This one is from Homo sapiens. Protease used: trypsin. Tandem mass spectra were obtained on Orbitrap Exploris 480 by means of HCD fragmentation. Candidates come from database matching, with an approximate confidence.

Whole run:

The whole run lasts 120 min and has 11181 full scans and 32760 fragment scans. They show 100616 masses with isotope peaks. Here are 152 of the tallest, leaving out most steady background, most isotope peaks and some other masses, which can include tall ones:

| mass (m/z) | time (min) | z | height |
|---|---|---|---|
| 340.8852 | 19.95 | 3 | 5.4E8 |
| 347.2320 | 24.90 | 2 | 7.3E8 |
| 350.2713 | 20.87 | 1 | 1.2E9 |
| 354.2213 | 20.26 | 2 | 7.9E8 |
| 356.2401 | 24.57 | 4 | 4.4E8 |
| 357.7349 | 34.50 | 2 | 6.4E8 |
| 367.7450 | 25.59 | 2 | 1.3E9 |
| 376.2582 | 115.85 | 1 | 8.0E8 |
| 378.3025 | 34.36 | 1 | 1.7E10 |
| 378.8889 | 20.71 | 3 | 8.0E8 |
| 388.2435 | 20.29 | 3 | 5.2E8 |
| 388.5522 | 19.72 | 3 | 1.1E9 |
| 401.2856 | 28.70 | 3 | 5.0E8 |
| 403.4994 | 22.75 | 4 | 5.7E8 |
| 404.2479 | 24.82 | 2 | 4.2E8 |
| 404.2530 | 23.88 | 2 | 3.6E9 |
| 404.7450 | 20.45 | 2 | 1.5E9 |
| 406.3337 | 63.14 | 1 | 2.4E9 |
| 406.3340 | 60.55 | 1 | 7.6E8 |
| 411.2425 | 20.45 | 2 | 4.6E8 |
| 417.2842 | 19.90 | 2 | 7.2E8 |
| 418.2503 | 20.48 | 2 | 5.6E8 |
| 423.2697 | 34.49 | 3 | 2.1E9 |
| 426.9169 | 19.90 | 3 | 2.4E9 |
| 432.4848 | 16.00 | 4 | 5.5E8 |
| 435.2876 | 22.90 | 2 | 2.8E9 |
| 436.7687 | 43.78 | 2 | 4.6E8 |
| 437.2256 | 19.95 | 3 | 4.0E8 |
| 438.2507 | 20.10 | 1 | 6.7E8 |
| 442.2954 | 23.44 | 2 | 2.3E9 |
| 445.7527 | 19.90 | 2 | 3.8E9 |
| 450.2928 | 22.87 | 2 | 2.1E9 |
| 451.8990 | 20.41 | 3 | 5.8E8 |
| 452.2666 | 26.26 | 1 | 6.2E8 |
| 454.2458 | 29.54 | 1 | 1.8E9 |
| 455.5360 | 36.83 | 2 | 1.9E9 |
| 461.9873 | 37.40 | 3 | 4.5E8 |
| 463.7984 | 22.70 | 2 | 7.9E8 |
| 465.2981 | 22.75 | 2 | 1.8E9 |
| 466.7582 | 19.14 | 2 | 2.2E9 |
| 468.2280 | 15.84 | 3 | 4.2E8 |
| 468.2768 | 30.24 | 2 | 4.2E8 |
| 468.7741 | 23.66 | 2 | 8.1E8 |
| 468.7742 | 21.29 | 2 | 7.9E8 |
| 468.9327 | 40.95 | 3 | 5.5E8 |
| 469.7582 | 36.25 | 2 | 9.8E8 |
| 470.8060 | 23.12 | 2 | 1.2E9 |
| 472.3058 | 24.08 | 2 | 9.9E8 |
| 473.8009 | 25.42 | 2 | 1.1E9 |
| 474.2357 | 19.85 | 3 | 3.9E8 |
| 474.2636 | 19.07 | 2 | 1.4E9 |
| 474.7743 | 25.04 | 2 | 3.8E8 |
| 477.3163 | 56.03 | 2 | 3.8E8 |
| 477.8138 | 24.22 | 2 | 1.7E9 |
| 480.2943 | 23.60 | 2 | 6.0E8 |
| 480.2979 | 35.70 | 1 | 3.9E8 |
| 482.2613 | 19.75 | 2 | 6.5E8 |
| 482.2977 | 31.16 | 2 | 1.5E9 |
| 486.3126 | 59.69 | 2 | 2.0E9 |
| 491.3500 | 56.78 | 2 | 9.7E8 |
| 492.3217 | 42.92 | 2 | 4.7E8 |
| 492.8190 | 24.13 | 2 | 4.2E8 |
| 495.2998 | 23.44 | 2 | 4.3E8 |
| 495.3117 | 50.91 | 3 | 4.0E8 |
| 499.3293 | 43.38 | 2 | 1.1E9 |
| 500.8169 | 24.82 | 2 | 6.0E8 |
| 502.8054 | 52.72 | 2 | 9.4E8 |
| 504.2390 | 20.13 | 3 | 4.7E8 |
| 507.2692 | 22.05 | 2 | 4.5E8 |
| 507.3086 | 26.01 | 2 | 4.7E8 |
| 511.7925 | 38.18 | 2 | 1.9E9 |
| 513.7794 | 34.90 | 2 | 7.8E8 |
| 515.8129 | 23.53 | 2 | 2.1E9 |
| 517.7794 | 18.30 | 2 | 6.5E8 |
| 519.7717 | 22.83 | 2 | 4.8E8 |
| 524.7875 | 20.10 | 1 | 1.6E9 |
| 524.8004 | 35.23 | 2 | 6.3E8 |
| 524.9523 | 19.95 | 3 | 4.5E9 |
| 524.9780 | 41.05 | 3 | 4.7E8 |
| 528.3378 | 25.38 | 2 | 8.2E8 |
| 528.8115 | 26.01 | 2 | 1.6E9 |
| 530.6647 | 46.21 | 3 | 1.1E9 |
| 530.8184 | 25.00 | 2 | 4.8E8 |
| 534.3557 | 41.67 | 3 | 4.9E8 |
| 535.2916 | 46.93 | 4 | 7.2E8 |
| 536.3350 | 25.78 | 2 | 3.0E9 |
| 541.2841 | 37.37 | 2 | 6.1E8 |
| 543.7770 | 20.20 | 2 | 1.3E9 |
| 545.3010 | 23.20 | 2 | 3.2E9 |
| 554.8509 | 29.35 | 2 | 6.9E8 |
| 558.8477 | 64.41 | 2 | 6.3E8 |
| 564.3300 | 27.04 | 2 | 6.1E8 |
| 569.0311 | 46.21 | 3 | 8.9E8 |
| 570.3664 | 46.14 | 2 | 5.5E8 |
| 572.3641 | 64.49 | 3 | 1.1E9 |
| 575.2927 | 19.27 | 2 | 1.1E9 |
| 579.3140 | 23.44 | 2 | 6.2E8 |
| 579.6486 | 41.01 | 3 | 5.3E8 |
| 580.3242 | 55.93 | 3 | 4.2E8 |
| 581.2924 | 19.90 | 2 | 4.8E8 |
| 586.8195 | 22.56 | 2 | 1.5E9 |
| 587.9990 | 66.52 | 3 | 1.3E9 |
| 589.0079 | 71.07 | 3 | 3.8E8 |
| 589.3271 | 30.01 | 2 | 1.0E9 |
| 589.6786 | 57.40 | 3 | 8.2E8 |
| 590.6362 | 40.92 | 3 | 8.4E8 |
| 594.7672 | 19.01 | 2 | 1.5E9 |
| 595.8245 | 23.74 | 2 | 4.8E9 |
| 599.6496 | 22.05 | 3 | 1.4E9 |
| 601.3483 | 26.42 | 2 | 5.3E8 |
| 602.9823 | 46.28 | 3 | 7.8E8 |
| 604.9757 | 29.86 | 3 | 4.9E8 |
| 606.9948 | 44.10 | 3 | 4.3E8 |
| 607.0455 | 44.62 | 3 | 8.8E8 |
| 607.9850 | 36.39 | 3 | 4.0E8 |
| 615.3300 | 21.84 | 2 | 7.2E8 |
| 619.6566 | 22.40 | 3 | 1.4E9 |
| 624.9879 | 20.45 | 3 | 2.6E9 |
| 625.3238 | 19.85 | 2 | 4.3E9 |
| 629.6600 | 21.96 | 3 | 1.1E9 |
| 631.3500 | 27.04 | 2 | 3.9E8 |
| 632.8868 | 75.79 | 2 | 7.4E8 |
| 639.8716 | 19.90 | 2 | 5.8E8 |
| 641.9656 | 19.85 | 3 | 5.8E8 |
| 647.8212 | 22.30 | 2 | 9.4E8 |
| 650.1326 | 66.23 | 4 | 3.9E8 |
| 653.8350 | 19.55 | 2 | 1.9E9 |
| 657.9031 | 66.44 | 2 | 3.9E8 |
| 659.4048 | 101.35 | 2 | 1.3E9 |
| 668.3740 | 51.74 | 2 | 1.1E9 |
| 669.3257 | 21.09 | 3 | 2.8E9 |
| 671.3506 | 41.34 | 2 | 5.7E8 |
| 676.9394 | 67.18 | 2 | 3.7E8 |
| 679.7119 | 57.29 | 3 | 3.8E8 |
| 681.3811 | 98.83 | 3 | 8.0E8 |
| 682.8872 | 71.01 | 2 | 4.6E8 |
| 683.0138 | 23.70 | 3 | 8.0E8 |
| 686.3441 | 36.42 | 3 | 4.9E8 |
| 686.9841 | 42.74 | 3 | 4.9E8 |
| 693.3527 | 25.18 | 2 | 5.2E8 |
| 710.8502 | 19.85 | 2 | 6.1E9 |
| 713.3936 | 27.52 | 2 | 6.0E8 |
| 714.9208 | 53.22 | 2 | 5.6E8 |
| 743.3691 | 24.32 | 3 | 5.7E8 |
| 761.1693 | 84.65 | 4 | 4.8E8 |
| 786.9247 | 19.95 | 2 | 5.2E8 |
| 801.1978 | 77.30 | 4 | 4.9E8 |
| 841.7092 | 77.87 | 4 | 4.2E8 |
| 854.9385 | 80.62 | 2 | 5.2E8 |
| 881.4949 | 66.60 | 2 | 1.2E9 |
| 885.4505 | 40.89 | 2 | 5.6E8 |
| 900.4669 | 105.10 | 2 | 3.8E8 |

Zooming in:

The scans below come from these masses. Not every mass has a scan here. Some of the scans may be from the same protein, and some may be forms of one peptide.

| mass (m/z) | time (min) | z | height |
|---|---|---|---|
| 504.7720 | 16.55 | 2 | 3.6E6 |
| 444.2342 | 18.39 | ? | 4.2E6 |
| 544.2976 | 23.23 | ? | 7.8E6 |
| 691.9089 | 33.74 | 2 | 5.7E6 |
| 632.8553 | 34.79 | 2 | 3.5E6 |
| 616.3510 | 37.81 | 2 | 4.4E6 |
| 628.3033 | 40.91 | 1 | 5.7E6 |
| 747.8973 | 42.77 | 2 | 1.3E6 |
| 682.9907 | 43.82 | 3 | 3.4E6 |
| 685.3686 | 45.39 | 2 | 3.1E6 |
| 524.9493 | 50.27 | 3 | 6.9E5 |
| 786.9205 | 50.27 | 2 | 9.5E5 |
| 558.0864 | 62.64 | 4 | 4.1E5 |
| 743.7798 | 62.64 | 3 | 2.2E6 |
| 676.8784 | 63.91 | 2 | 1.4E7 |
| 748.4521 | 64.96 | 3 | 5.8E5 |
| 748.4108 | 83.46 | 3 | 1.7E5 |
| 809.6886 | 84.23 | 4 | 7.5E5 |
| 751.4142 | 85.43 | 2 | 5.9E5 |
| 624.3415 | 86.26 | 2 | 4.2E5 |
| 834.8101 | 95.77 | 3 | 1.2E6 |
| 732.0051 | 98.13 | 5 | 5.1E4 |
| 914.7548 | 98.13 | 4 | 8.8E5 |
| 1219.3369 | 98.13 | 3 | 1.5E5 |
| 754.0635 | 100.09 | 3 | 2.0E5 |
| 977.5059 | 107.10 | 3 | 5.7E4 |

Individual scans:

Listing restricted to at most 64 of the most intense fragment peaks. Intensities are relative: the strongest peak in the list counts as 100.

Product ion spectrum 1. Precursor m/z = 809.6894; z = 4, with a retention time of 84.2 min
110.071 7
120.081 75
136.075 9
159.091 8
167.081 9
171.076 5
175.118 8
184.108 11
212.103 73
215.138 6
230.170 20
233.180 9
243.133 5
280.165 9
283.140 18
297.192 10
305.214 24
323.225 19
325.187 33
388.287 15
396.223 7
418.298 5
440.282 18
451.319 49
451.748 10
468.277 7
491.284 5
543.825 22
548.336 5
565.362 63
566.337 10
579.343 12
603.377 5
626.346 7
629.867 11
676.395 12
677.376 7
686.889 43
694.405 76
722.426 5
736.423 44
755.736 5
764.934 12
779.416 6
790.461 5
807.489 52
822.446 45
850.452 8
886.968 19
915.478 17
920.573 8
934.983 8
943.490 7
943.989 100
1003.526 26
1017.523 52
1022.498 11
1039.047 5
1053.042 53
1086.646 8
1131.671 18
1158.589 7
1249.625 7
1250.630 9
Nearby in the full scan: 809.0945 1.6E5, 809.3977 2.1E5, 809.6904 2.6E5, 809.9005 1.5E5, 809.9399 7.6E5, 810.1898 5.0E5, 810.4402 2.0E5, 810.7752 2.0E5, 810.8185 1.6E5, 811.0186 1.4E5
Call: no reliable match

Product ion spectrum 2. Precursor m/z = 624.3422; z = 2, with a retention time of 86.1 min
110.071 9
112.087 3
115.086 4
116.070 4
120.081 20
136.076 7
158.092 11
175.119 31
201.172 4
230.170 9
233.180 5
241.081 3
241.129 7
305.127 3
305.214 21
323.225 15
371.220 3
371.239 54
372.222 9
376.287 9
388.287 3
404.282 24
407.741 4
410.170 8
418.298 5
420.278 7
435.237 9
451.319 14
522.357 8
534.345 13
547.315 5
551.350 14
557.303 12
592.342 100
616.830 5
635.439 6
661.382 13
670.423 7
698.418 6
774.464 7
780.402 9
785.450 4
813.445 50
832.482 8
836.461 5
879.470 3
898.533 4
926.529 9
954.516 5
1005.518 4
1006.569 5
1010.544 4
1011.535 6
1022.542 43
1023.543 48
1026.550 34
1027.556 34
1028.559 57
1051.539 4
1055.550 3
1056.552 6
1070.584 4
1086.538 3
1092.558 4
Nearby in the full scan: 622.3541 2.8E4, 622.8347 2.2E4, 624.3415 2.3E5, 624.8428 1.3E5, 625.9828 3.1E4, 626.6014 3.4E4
Call: [TMTpro]-VFFDLM[Oxidation]R
P(correct): 80%
Peak assignments:
m/z 112.087: R-NH3 immonium
m/z 120.081: F immonium
m/z 158.092: y1-NH3
m/z 175.119: y1
m/z 305.127: y2-NH3
m/z 305.214: tag ion
m/z 371.239: y3-CH4SO
m/z 376.287: a1
m/z 404.282: b1
m/z 410.170: internal FFD
m/z 435.237: y3
m/z 551.350: b2
m/z 592.342: prec-CH4SO^2+
m/z 670.423: a3
m/z 698.418: b3
m/z 780.402: y6-CH4SO
m/z 785.450: a4
m/z 813.445: b4
m/z 898.533: a5
m/z 926.529: b5
m/z 1055.550: b6-H2O

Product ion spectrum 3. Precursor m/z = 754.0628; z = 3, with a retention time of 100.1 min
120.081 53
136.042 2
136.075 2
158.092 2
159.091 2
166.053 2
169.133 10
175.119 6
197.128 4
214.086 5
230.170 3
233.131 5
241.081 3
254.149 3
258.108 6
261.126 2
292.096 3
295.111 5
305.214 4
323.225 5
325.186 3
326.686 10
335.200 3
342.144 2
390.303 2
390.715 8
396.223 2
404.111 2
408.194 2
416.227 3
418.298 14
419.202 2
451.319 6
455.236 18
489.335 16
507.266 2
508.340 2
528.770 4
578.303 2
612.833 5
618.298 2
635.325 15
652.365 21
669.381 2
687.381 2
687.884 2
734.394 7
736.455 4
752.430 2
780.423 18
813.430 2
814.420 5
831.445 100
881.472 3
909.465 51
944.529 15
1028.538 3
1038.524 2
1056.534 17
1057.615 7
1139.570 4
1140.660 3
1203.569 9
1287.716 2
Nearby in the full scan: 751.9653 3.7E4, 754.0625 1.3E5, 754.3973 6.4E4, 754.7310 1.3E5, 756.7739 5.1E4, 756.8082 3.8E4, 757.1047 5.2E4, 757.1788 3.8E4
Call: [TMTpro]-LAM[Dioxidation]QEFM[Oxidation]ILPVGAANFR
P(correct): 90%
Peak assignments:
m/z 120.081: F immonium
m/z 158.092: y1-NH3
m/z 169.133: internal PV-CO
m/z 175.119: y1
m/z 197.128: internal PV
m/z 233.131: internal M[Oxidation]I-CO
m/z 254.149: internal PVG
m/z 258.108: internal QE
m/z 261.126: internal M[Oxidation]I
m/z 292.096: internal M[Dioxidation]Q
m/z 295.111: internal FM[Oxidation]
m/z 305.214: tag ion
m/z 325.186: internal PVGA
m/z 390.303: a1
m/z 396.223: internal PVGAA
m/z 408.194: internal FM[Oxidation]I
m/z 416.227: y8^2+
m/z 418.298: b1
m/z 419.202: y3-NH3
m/z 489.335: b2
m/z 507.266: y4
m/z 578.303: y5
m/z 618.298: y6-NH3
m/z 635.325: y6
m/z 652.365: b3
m/z 734.394: y7
m/z 752.430: a4
m/z 780.423: b4
m/z 814.420: y8-NH3
m/z 831.445: y8
m/z 881.472: a5
m/z 909.465: b5
m/z 944.529: y9
m/z 1028.538: a6
m/z 1038.524: b6-H2O
m/z 1056.534: b6
m/z 1057.615: y10
m/z 1139.570: b7-CH4SO
m/z 1203.569: b7
m/z 1287.716: y12-CH4SO

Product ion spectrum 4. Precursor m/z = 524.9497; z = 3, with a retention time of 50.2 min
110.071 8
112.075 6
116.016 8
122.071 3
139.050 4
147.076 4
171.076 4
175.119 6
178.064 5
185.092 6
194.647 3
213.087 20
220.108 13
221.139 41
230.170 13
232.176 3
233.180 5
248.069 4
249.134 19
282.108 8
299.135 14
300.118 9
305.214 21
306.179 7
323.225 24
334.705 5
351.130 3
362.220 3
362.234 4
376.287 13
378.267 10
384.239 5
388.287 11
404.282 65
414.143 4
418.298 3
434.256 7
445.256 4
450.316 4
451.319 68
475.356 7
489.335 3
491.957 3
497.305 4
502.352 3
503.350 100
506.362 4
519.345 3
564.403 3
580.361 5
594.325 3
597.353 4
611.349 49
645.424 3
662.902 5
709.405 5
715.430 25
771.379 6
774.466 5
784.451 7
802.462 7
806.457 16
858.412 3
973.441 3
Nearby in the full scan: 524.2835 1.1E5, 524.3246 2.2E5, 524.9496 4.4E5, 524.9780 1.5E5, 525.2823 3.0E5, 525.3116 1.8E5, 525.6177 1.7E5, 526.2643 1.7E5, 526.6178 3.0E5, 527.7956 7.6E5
Call: [TMTpro]-VVPDSC[Carbamidomethyl]C[Carbamidomethyl]K[TMTpro]
P(correct): 99%
Peak assignments:
m/z 185.092: internal PD-CO
m/z 213.087: internal PD
m/z 248.069: internal SC[Carbamidomethyl]
m/z 282.108: internal PDS-H2O
m/z 300.118: internal PDS
m/z 305.214: tag ion
m/z 306.179: y2^2+
m/z 376.287: a1
m/z 404.282: b1
m/z 451.319: y1
m/z 475.356: a2
m/z 503.350: b2
m/z 594.325: y2-NH3
m/z 611.349: y2
m/z 715.430: b4
m/z 771.379: y3
m/z 774.466: a5
m/z 784.451: b5-H2O
m/z 802.462: b5
m/z 858.412: y4
m/z 973.441: y5

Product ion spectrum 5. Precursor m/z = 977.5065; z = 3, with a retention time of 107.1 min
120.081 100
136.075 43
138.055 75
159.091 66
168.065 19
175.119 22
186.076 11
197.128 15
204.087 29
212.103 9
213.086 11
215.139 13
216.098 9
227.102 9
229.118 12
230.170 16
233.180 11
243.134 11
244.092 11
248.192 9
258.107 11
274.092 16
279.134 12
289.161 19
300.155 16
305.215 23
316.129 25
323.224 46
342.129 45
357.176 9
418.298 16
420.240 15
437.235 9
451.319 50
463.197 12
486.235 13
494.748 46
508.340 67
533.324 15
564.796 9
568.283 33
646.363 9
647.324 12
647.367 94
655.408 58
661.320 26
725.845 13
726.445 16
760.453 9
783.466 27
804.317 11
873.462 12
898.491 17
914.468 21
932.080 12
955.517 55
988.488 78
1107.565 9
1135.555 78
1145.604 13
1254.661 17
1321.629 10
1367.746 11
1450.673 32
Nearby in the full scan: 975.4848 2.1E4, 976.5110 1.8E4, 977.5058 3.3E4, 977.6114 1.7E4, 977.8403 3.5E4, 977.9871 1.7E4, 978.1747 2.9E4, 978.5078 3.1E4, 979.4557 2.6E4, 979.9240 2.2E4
Call: [TMTpro]-DLNPEDFWEIIGELGDGAFGK[TMTpro]
P(correct): 99%
Peak assignments:
m/z 120.081: F immonium
m/z 159.091: W immonium
m/z 212.103: internal NP
m/z 215.139: internal EI-CO
m/z 227.102: internal PE
m/z 243.134: internal EI
m/z 244.092: internal DGA
m/z 300.155: internal IGE
m/z 305.215: tag ion
m/z 316.129: internal WE
m/z 342.129: internal PED
m/z 357.176: internal GELG
m/z 420.240: b1
m/z 451.319: y1
m/z 463.197: internal FWE
m/z 508.340: y2
m/z 533.324: b2
m/z 647.367: b3
m/z 655.408: y3
m/z 726.445: y4
m/z 783.466: y5
m/z 804.317: internal PEDFWE
m/z 873.462: b5
m/z 898.491: y6
m/z 955.517: y7
m/z 988.488: b6
m/z 1107.565: a7
m/z 1135.555: b7
m/z 1254.661: y10
m/z 1321.629: b8
m/z 1367.746: y11
m/z 1450.673: b9

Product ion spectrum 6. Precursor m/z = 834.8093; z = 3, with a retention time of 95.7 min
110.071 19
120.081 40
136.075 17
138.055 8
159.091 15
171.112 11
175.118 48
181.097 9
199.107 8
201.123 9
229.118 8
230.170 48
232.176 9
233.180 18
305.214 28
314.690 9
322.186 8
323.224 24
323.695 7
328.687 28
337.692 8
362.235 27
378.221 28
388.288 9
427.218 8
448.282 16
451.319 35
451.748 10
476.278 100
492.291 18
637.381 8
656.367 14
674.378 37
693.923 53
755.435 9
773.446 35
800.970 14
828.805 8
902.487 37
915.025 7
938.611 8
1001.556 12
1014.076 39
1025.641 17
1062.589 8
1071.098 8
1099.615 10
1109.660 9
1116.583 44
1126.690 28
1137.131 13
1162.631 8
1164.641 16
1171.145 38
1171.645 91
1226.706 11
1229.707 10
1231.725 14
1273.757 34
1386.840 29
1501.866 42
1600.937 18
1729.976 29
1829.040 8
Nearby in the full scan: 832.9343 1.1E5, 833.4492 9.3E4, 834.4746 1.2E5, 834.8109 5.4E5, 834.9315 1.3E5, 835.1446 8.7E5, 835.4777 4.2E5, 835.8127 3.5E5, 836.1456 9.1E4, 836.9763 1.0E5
Call: not identified

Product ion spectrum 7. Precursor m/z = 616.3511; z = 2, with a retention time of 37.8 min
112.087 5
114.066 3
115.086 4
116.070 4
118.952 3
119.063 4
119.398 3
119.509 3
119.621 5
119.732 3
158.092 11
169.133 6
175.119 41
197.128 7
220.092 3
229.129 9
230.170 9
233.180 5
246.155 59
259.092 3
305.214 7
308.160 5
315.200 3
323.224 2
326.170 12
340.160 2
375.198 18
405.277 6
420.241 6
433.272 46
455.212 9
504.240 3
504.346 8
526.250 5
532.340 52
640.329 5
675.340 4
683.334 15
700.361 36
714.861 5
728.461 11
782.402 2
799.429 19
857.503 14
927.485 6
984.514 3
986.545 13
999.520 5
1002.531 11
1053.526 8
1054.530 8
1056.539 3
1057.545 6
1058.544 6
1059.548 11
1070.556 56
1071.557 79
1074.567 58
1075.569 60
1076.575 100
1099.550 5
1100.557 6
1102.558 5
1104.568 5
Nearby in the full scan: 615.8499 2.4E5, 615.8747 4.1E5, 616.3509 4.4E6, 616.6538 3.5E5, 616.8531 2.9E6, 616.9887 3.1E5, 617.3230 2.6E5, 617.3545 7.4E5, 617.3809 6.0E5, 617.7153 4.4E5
Call: [TMTpro]-QVPVEEAR
P(correct): 99%
Peak assignments:
m/z 112.087: R-NH3 immonium
m/z 158.092: y1-NH3
m/z 175.119: y1
m/z 229.129: y2-NH3
m/z 246.155: y2
m/z 305.214: tag ion
m/z 308.160: internal PVE-H2O
m/z 326.170: internal PVE
m/z 375.198: y3
m/z 405.277: a1
m/z 433.272: b1
m/z 455.212: internal PVEE
m/z 504.240: y4
m/z 504.346: a2
m/z 526.250: internal PVEEA
m/z 532.340: b2
m/z 683.334: y6-NH3
m/z 700.361: y6
m/z 728.461: b4
m/z 782.402: y7-NH3
m/z 799.429: y7
m/z 857.503: b5
m/z 986.545: b6

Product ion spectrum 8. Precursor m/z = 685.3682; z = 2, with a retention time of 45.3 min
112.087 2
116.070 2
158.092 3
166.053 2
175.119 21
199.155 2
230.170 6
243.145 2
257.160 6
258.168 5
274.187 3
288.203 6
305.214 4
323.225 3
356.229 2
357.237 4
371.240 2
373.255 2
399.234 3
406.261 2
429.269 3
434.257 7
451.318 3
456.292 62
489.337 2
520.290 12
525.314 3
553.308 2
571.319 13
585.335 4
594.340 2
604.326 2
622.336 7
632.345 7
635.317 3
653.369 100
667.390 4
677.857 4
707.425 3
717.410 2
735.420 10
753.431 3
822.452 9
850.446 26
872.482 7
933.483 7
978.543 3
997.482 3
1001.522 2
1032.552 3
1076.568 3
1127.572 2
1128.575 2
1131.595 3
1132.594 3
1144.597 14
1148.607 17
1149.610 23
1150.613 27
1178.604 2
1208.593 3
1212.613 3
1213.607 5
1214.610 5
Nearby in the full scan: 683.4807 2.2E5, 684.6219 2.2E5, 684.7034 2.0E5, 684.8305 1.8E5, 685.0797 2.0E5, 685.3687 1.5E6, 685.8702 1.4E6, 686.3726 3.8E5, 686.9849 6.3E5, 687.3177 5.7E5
Call: [TMTpro]-ESTLN[Deamidated]M[Oxidation]VVR
P(correct): 99%
Peak assignments:
m/z 112.087: R-NH3 immonium
m/z 158.092: y1-NH3
m/z 175.119: y1
m/z 257.160: y2-NH3
m/z 274.187: y2
m/z 305.214: tag ion
m/z 356.229: y3-NH3
m/z 373.255: y3
m/z 406.261: a1
m/z 434.257: b1
m/z 456.292: y4-CH4SO
m/z 520.290: y4
m/z 571.319: y5-CH4SO
m/z 594.340: a3
m/z 604.326: b3-H2O
m/z 622.336: b3
m/z 635.317: y5
m/z 653.369: prec-CH4SO^2+
m/z 707.425: a4
m/z 717.410: b4-H2O
m/z 735.420: b4
m/z 822.452: a5
m/z 850.446: b5
m/z 872.482: y8-CH4SO
m/z 933.483: b6-CH4SO
m/z 997.482: b6
m/z 1032.552: b7-CH4SO

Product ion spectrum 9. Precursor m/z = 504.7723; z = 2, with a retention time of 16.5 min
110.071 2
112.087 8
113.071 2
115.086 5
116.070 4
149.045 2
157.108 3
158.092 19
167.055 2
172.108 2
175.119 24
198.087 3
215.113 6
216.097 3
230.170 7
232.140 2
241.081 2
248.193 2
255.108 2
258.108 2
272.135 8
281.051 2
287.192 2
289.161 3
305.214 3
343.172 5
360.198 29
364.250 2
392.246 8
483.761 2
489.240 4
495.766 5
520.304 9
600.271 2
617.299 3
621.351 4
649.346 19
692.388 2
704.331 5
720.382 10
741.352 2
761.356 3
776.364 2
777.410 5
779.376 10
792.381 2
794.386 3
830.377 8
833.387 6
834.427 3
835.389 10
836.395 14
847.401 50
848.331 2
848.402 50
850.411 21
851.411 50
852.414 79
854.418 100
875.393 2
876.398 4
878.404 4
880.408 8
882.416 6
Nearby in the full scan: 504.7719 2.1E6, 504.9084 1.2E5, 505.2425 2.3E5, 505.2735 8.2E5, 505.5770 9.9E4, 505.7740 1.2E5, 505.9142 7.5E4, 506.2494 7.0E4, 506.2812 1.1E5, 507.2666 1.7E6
Call: [TMTpro]-SQEAGGR
P(correct): 99%
Peak assignments:
m/z 112.087: R-NH3 immonium
m/z 157.108: y1-H2O
m/z 158.092: y1-NH3
m/z 175.119: y1
m/z 215.113: y2-NH3
m/z 232.140: y2
m/z 258.108: internal EAG
m/z 272.135: y3-NH3
m/z 289.161: y3
m/z 305.214: tag ion
m/z 343.172: y4-NH3
m/z 360.198: y4
m/z 364.250: a1
m/z 392.246: b1
m/z 489.240: y5
m/z 495.766: prec-H2O^2+
m/z 520.304: b2
m/z 600.271: y6-NH3
m/z 617.299: y6
m/z 621.351: a3
m/z 649.346: b3
m/z 692.388: a4
m/z 720.382: b4
m/z 777.410: b5
m/z 834.427: b6

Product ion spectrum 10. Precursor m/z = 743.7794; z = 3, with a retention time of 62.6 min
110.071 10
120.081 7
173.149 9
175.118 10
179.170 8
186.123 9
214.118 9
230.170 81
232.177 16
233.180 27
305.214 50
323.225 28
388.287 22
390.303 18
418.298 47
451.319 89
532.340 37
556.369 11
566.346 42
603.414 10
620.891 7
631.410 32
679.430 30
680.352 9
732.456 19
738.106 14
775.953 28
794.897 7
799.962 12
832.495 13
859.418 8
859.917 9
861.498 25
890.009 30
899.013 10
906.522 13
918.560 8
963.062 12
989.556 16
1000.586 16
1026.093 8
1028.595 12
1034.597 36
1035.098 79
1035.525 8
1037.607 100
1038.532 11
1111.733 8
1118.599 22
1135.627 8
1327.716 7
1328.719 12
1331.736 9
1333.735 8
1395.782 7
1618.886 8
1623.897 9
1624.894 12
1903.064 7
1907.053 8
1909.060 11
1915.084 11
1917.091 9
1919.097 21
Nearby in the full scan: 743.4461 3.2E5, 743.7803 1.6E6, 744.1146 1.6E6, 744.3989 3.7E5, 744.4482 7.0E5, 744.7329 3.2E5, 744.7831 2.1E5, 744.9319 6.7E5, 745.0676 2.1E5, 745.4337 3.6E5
Call: [TMTpro]-LNVTEQEK[TMTpro]IDK[TMTpro]
P(correct): 99%
Peak assignments:
m/z 186.123: internal NV-CO
m/z 214.118: internal NV
m/z 305.214: tag ion
m/z 390.303: a1
m/z 418.298: b1
m/z 451.319: y1
m/z 532.340: b2
m/z 556.369: y4^2+
m/z 566.346: y2
m/z 603.414: a3
m/z 620.891: y5^2+
m/z 631.410: b3
m/z 679.430: y3
m/z 732.456: b4
m/z 738.106: prec-NH3^3+
m/z 775.953: b8^2+
m/z 799.962: y8^2+
m/z 832.495: b9^2+
m/z 861.498: b5
m/z 890.009: b10^2+
m/z 906.522: y10^2+
m/z 989.556: b6
m/z 1111.733: y4
m/z 1118.599: b7

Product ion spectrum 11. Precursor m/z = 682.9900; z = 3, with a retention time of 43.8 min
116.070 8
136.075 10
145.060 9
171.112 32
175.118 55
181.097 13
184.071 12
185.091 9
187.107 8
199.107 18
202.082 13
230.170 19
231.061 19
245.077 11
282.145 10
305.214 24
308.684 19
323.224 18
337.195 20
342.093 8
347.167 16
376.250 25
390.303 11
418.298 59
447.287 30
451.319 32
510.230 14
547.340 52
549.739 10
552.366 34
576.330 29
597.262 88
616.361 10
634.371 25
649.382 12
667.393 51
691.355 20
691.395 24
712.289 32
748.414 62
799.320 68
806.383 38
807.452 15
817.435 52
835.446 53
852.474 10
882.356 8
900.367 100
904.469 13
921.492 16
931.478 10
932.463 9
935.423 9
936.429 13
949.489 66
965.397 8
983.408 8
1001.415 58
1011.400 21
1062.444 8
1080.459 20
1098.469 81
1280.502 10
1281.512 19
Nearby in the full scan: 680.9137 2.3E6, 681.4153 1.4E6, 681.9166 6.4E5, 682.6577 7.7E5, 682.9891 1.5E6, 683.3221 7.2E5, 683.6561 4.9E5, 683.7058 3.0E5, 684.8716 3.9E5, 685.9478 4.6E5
Call: [TMTpro]-LESGGSNPTTSDSYGDR
P(correct): 99%
Peak assignments:
m/z 136.075: Y immonium
m/z 145.060: internal SG
m/z 171.112: internal PT-CO
m/z 175.118: y1
m/z 181.097: internal PT-H2O
m/z 184.071: internal SN-H2O
m/z 199.107: internal PT
m/z 202.082: internal SN
m/z 305.214: tag ion
m/z 347.167: y3
m/z 390.303: a1
m/z 418.298: b1
m/z 510.230: y4
m/z 547.340: b2
m/z 549.739: y10^2+
m/z 597.262: y5
m/z 616.361: b3-H2O
m/z 634.371: b3
m/z 691.395: b4
m/z 712.289: y6
m/z 748.414: b5
m/z 799.320: y7
m/z 807.452: a6
m/z 817.435: b6-H2O
m/z 835.446: b6
m/z 882.356: y8-H2O
m/z 900.367: y8
m/z 921.492: a7
m/z 931.478: b7-H2O
m/z 932.463: b7-NH3
m/z 949.489: b7
m/z 983.408: y9-H2O
m/z 1001.415: y9
m/z 1080.459: y10-H2O
m/z 1098.469: y10

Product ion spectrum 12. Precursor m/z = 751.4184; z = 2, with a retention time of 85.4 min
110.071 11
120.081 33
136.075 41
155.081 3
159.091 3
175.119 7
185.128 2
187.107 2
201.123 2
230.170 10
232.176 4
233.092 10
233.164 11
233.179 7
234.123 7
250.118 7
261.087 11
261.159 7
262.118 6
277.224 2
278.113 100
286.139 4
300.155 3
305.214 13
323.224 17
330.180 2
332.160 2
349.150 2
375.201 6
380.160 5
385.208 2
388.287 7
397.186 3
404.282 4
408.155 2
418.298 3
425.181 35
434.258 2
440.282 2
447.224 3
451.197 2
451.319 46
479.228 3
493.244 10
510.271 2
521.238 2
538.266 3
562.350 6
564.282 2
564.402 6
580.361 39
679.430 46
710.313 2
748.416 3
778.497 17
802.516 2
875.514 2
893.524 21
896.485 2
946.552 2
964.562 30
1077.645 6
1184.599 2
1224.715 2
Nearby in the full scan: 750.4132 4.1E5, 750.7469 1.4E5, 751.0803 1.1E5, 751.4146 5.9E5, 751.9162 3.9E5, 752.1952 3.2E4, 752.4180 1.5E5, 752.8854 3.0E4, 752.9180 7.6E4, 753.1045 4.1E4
Call: YNFIADVVEK[TMTpro]
P(correct): 90%
Peak assignments:
m/z 120.081: F immonium
m/z 136.075: Y immonium
m/z 185.128: internal IA
m/z 233.164: internal FI-CO
m/z 234.123: internal NF-CO
m/z 250.118: a2
m/z 261.087: b2-NH3
m/z 261.159: internal FI
m/z 262.118: internal NF
m/z 278.113: b2
m/z 286.139: internal ADV
m/z 300.155: internal IAD
m/z 305.214: tag ion
m/z 375.201: internal NFI
m/z 385.208: internal ADVV
m/z 397.186: a3
m/z 408.155: b3-NH3
m/z 425.181: b3
m/z 447.224: internal FIAD
m/z 451.319: y1
m/z 510.271: a4
m/z 521.238: b4-NH3
m/z 538.266: b4
m/z 562.350: y2-H2O
m/z 580.361: y2
m/z 679.430: y3
m/z 778.497: y4
m/z 875.514: y5-H2O
m/z 893.524: y5
m/z 946.552: y6-H2O
m/z 964.562: y6
m/z 1077.645: y7
m/z 1224.715: y8

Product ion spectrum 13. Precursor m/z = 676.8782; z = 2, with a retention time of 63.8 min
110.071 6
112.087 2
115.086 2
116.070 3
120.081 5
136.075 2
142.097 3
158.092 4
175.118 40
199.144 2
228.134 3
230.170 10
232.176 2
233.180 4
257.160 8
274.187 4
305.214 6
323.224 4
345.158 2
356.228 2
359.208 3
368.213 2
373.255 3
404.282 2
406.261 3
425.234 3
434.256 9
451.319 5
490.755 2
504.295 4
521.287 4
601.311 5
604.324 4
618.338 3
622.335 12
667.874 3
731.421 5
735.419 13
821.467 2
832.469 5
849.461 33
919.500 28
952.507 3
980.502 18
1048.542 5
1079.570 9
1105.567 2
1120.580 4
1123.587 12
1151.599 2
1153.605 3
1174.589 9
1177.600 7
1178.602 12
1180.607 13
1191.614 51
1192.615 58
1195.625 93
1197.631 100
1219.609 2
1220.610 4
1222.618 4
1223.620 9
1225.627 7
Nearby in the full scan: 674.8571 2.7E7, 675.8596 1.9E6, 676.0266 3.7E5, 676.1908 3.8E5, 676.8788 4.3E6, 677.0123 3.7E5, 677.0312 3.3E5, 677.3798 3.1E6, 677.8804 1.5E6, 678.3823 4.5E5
Compared with scan 8, this peptide measures about 16.98 Da lighter. The peaks in common include scan 8's b1, b3, b4, y1, y2 and y3. Shifted by that mass: scan 8's b6 to 980.502, y5 to 618.338.
Call: [TMTpro]-ESTLNMVVR
P(correct): 99%
Peak assignments:
m/z 112.087: R-NH3 immonium
m/z 158.092: y1-NH3
m/z 175.118: y1
m/z 257.160: y2-NH3
m/z 274.187: y2
m/z 305.214: tag ion
m/z 345.158: internal NMV
m/z 356.228: y3-NH3
m/z 373.255: y3
m/z 406.261: a1
m/z 434.256: b1
m/z 504.295: y4
m/z 521.287: b2
m/z 601.311: y5-NH3
m/z 604.324: b3-H2O
m/z 618.338: y5
m/z 622.335: b3
m/z 667.874: prec-H2O^2+
m/z 731.421: y6
m/z 735.419: b4
m/z 821.467: a5
m/z 832.469: y7
m/z 849.461: b5
m/z 919.500: y8
m/z 952.507: a6
m/z 980.502: b6
m/z 1079.570: b7

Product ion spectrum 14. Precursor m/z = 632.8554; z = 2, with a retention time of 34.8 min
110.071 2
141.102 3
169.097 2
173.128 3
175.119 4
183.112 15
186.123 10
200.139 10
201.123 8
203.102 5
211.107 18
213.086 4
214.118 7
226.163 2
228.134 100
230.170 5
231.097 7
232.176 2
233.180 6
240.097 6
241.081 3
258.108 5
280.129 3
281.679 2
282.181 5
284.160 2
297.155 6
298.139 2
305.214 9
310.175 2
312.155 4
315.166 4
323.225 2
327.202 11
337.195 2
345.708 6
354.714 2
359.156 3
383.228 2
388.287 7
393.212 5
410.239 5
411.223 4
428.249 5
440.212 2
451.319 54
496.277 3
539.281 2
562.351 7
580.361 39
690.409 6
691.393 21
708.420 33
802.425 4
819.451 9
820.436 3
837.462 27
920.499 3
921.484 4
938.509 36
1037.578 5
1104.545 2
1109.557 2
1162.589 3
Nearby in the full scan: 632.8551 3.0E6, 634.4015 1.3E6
Call: LNVTEQEK[TMTpro]
P(correct): 99%
Peak assignments:
m/z 173.128: internal VT-CO
m/z 183.112: internal VT-H2O
m/z 186.123: internal NV-CO
m/z 200.139: a2
m/z 201.123: internal VT
m/z 203.102: internal TE-CO
m/z 211.107: b2-NH3
m/z 213.086: internal TE-H2O
m/z 214.118: internal NV
m/z 228.134: b2
m/z 231.097: internal TE
m/z 240.097: internal EQ-H2O
m/z 258.108: internal EQ
m/z 297.155: internal NVT-H2O
m/z 305.214: tag ion
m/z 310.175: b3-NH3
m/z 315.166: internal NVT
m/z 327.202: b3
m/z 359.156: internal TEQ
m/z 410.239: b4-H2O
m/z 411.223: b4-NH3
m/z 428.249: b4
m/z 451.319: y1
m/z 539.281: b5-H2O
m/z 562.351: y2-H2O
m/z 580.361: y2
m/z 690.409: y3-H2O
m/z 691.393: y3-NH3
m/z 708.420: y3
m/z 819.451: y4-H2O
m/z 820.436: y4-NH3
m/z 837.462: y4
m/z 920.499: y5-H2O
m/z 921.484: y5-NH3
m/z 938.509: y5
m/z 1037.578: y6

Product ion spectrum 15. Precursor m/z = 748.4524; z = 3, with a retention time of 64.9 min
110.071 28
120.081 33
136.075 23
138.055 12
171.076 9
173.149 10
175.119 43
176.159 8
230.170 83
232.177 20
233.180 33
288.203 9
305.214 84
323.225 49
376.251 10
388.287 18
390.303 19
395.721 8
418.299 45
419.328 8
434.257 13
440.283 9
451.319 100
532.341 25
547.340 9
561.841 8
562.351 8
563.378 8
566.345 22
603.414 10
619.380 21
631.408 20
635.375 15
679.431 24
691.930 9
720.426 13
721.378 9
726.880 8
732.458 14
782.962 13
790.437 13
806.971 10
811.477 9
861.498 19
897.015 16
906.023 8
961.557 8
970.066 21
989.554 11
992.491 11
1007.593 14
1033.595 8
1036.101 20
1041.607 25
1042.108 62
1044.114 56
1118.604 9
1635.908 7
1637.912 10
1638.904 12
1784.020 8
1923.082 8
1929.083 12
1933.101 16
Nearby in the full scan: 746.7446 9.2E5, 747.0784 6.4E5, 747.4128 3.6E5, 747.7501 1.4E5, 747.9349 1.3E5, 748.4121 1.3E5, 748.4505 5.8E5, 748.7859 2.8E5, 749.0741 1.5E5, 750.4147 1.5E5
Against scan 10, this peptide measures about 14.02 Da heavier. Shared peaks include scan 10's b2, b3, b4, b5, b6, y1, y2 and y3. Shifted by that mass, divided by the ion's charge: scan 10's b8^2+ to 782.962, b10^2+ to 897.015, y8^2+ to 806.971.
Call: [TMTpro]-LNVTEQE[Methyl]K[TMTpro]IDK[TMTpro]
P(correct): 90%
Peak assignments:
m/z 305.214: tag ion
m/z 390.303: a1
m/z 418.299: b1
m/z 451.319: y1
m/z 532.341: b2
m/z 566.345: y2
m/z 603.414: a3
m/z 619.380: y5-NH3^2+
m/z 631.408: b3
m/z 679.431: y3
m/z 691.930: y6^2+
m/z 732.458: b4
m/z 782.962: b8^2+
m/z 806.971: y8^2+
m/z 861.498: b5
m/z 897.015: b10^2+
m/z 961.557: a6
m/z 989.554: b6

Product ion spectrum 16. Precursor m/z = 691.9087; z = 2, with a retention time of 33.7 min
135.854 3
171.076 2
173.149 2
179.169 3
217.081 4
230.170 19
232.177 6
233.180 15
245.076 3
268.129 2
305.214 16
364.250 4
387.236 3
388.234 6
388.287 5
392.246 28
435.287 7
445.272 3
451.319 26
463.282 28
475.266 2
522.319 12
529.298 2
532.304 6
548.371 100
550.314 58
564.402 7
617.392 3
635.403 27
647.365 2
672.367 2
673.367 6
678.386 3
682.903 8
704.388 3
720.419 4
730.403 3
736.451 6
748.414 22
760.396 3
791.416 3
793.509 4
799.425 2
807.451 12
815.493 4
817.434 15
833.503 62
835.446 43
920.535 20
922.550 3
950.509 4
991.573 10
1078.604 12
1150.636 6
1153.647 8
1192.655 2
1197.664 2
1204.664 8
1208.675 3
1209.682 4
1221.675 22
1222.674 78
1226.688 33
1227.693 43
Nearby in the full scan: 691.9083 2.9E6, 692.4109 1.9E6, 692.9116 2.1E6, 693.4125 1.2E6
Call: [TMTpro]-ASSPTSPK[TMTpro]
P(correct): 60%
Peak assignments:
m/z 305.214: tag ion
m/z 435.287: a2
m/z 445.272: b2-H2O
m/z 451.319: y1
m/z 463.282: b2
m/z 522.319: a3
m/z 532.304: b3-H2O
m/z 548.371: y2
m/z 550.314: b3
m/z 617.392: y3-H2O
m/z 635.403: y3
m/z 647.365: b4
m/z 682.903: prec-H2O^2+
m/z 720.419: a5
m/z 730.403: b5-H2O
m/z 736.451: y4
m/z 748.414: b5
m/z 807.451: a6
m/z 815.493: y5-H2O
m/z 817.434: b6-H2O
m/z 833.503: y5
m/z 835.446: b6
m/z 920.535: y6

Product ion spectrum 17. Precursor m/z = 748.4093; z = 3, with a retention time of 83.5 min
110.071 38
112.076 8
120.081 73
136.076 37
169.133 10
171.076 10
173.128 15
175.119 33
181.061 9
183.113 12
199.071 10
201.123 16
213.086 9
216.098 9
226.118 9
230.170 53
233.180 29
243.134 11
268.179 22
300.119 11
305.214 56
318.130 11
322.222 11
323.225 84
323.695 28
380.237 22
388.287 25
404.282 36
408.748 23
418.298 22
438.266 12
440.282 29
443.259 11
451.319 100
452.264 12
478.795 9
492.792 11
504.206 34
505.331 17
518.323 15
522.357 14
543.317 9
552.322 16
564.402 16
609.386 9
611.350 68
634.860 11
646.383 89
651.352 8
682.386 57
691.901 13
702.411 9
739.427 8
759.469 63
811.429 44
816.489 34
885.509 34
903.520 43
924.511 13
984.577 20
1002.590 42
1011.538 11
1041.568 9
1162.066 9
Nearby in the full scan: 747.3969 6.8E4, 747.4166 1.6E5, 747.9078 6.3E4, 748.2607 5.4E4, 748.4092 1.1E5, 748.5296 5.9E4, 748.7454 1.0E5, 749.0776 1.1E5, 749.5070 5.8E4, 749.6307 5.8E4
Call: [TMTpro]-VNQIGSVTESLQ[Deamidated]AC[Carbamidomethyl]K[TMTpro]
P(correct): 85%
Not ruled out: [TMTpro]-VNQIGSVTESIQ[Deamidated]AC[Carbamidomethyl]K[TMTpro], 15%
The sequence fits with Ile and with Leu.
Peak assignments for the leading candidate:
m/z 173.128: internal VT-CO
m/z 183.113: internal VT-H2O
m/z 201.123: internal VT
m/z 243.134: internal LQ[Deamidated]
m/z 300.119: internal TES-H2O
m/z 305.214: tag ion
m/z 318.130: internal TES
m/z 404.282: b1
m/z 451.319: y1
m/z 518.323: b2
m/z 611.350: y2
m/z 646.383: b3
m/z 682.386: y3
m/z 759.469: b4
m/z 811.429: y4
m/z 816.489: b5
m/z 885.509: b6-H2O
m/z 903.520: b6
m/z 924.511: y5
m/z 984.577: b7-H2O
m/z 1002.590: b7
m/z 1011.538: y6

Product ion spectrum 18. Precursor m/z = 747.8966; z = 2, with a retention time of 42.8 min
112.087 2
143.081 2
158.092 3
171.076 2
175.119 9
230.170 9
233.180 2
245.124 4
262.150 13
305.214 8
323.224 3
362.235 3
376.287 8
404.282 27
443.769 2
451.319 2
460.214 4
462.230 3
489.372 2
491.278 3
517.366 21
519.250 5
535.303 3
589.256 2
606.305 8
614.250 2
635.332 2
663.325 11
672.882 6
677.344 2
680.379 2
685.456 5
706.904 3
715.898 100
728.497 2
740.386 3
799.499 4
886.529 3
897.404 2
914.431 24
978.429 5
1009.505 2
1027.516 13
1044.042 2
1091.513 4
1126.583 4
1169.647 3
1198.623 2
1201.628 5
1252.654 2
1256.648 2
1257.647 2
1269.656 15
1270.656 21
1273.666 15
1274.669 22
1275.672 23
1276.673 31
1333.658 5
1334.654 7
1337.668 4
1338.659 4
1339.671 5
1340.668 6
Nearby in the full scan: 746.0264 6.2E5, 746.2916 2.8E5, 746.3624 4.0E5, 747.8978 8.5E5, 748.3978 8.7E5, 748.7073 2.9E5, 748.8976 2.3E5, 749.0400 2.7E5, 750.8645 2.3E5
Call: [TMTpro]-VLPANSM[Oxidation]AESR
P(correct): 99%
Peak assignments:
m/z 112.087: R-NH3 immonium
m/z 158.092: y1-NH3
m/z 175.119: y1
m/z 245.124: y2-NH3
m/z 262.150: y2
m/z 305.214: tag ion
m/z 376.287: a1
m/z 404.282: b1
m/z 462.230: y4
m/z 489.372: a2
m/z 517.366: b2
m/z 685.456: b4
m/z 715.898: prec-CH4SO^2+
m/z 799.499: b5
m/z 886.529: b6
m/z 914.431: y9-CH4SO
m/z 978.429: y9
m/z 1027.516: y10-CH4SO
m/z 1091.513: y10
m/z 1169.647: b9-CH4SO

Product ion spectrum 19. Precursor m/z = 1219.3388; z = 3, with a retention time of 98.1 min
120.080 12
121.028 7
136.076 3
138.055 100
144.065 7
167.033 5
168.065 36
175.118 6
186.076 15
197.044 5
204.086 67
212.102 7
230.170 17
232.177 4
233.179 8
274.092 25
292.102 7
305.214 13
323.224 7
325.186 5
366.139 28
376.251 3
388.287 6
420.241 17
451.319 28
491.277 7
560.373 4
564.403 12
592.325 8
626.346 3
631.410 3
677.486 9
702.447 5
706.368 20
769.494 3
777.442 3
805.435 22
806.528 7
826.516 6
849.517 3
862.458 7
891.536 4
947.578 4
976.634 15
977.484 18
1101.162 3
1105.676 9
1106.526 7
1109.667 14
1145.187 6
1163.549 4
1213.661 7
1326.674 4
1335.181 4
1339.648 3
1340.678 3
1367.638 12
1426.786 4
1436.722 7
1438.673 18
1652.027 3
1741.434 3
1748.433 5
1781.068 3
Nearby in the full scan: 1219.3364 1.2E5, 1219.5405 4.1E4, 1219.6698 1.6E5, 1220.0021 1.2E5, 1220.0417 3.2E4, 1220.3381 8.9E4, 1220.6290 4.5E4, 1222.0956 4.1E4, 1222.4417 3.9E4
Call: [TMTpro]-DATNVGDEGGFAPNILENK[TMTpro]EGLELLK[TMTpro]
P(correct): 99%
Peak assignments:
m/z 120.080: F immonium
m/z 305.214: tag ion
m/z 325.186: internal PNI
m/z 420.241: b1
m/z 451.319: y1
m/z 491.277: b2
m/z 564.403: y2
m/z 592.325: b3
m/z 677.486: y3
m/z 706.368: b4
m/z 769.494: y8^2+
m/z 777.442: a5
m/z 805.435: b5
m/z 806.528: y4
m/z 826.516: y9^2+
m/z 862.458: b6
m/z 947.578: y11^2+
m/z 976.634: y6
m/z 977.484: b7
m/z 1101.162: y14-NH3^2+
m/z 1105.676: y7
m/z 1106.526: b8
m/z 1109.667: y14^2+
m/z 1145.187: y15^2+
m/z 1163.549: b9
m/z 1213.661: prec-NH3^3+
m/z 1339.648: a11
m/z 1340.678: b20^2+
m/z 1367.638: b11
m/z 1438.673: b12
m/z 1652.027: y9
m/z 1781.068: y10

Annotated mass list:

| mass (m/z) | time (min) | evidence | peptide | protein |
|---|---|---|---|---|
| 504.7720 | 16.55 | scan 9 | [TMTpro]-SQEAGGR | CD151 |
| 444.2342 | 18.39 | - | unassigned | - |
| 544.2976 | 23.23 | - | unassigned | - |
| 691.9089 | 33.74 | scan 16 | [TMTpro]-ASSPTSPK[TMTpro] (uncertain) | - |
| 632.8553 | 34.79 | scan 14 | LNVTEQEK[TMTpro] | ENO1 |
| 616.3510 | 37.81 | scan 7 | [TMTpro]-QVPVEEAR | RALB |
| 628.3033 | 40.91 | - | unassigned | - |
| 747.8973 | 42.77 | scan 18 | [TMTpro]-VLPANSM[Oxidation]AESR | ATP2B4 |
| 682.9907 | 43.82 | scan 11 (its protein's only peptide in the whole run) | [TMTpro]-LESGGSNPTTSDSYGDR | PPP1R12B (rests on one peptide) |
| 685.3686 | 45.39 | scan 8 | [TMTpro]-ESTLN[Deamidated]M[Oxidation]VVR | HTRA1 |
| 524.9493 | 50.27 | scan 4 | [TMTpro]-VVPDSC[Carbamidomethyl]C[Carbamidomethyl]K[TMTpro] | CD151 |
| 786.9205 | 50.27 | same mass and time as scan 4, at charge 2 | [TMTpro]-VVPDSC[Carbamidomethyl]C[Carbamidomethyl]K[TMTpro] | CD151 |
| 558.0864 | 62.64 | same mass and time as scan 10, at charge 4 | [TMTpro]-LNVTEQEK[TMTpro]IDK[TMTpro] | ENO1 |
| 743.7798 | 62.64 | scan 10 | [TMTpro]-LNVTEQEK[TMTpro]IDK[TMTpro] | ENO1 |
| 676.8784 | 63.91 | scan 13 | [TMTpro]-ESTLNMVVR | HTRA1 |
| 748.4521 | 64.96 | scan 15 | [TMTpro]-LNVTEQE[Methyl]K[TMTpro]IDK[TMTpro] | ENO1 |
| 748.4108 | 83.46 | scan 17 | [TMTpro]-VNQIGSVTESLQ[Deamidated]AC[Carbamidomethyl]K[TMTpro] | ENO1 (or a close relative) |
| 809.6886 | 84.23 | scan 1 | unassigned | - |
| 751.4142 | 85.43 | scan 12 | YNFIADVVEK[TMTpro] | HTRA1 (or a close relative) |
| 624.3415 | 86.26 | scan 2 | [TMTpro]-VFFDLM[Oxidation]R (uncertain) | RALB (or a close relative), if the peptide is right |
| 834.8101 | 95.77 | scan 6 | unassigned | - |
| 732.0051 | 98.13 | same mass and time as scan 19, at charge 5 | [TMTpro]-DATNVGDEGGFAPNILENK[TMTpro]EGLELLK[TMTpro] | ENO1 |
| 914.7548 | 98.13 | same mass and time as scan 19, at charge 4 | [TMTpro]-DATNVGDEGGFAPNILENK[TMTpro]EGLELLK[TMTpro] | ENO1 |
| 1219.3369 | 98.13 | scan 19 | [TMTpro]-DATNVGDEGGFAPNILENK[TMTpro]EGLELLK[TMTpro] | ENO1 |
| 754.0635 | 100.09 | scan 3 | [TMTpro]-LAM[Dioxidation]QEFM[Oxidation]ILPVGAANFR | ENO1 |
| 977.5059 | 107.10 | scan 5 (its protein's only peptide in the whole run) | [TMTpro]-DLNPEDFWEIIGELGDGAFGK[TMTpro] | SLK (or a close relative) (rests on one peptide) |

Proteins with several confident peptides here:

- Scans 3, 10, 14, 15, 17 and 19: 5 peptides of Alpha-enolase (ENO1, P06733). These scans cover residues 82-92, 163-179, 203-228 and 344-358 of its 434 residues. 1 of the peptides could also come from a close relative.
- Scans 4 and 9: 2 peptides of CD151 antigen (CD151, P48509). These scans cover residues 172-186 of its 253 residues.
- Scans 8, 12 and 13: 2 peptides of Serine protease HTRA1 (HTRA1, Q92743). These scans cover residues 169-178 and 455-463 of its 480 residues. 1 of the peptides could also come from a close relative.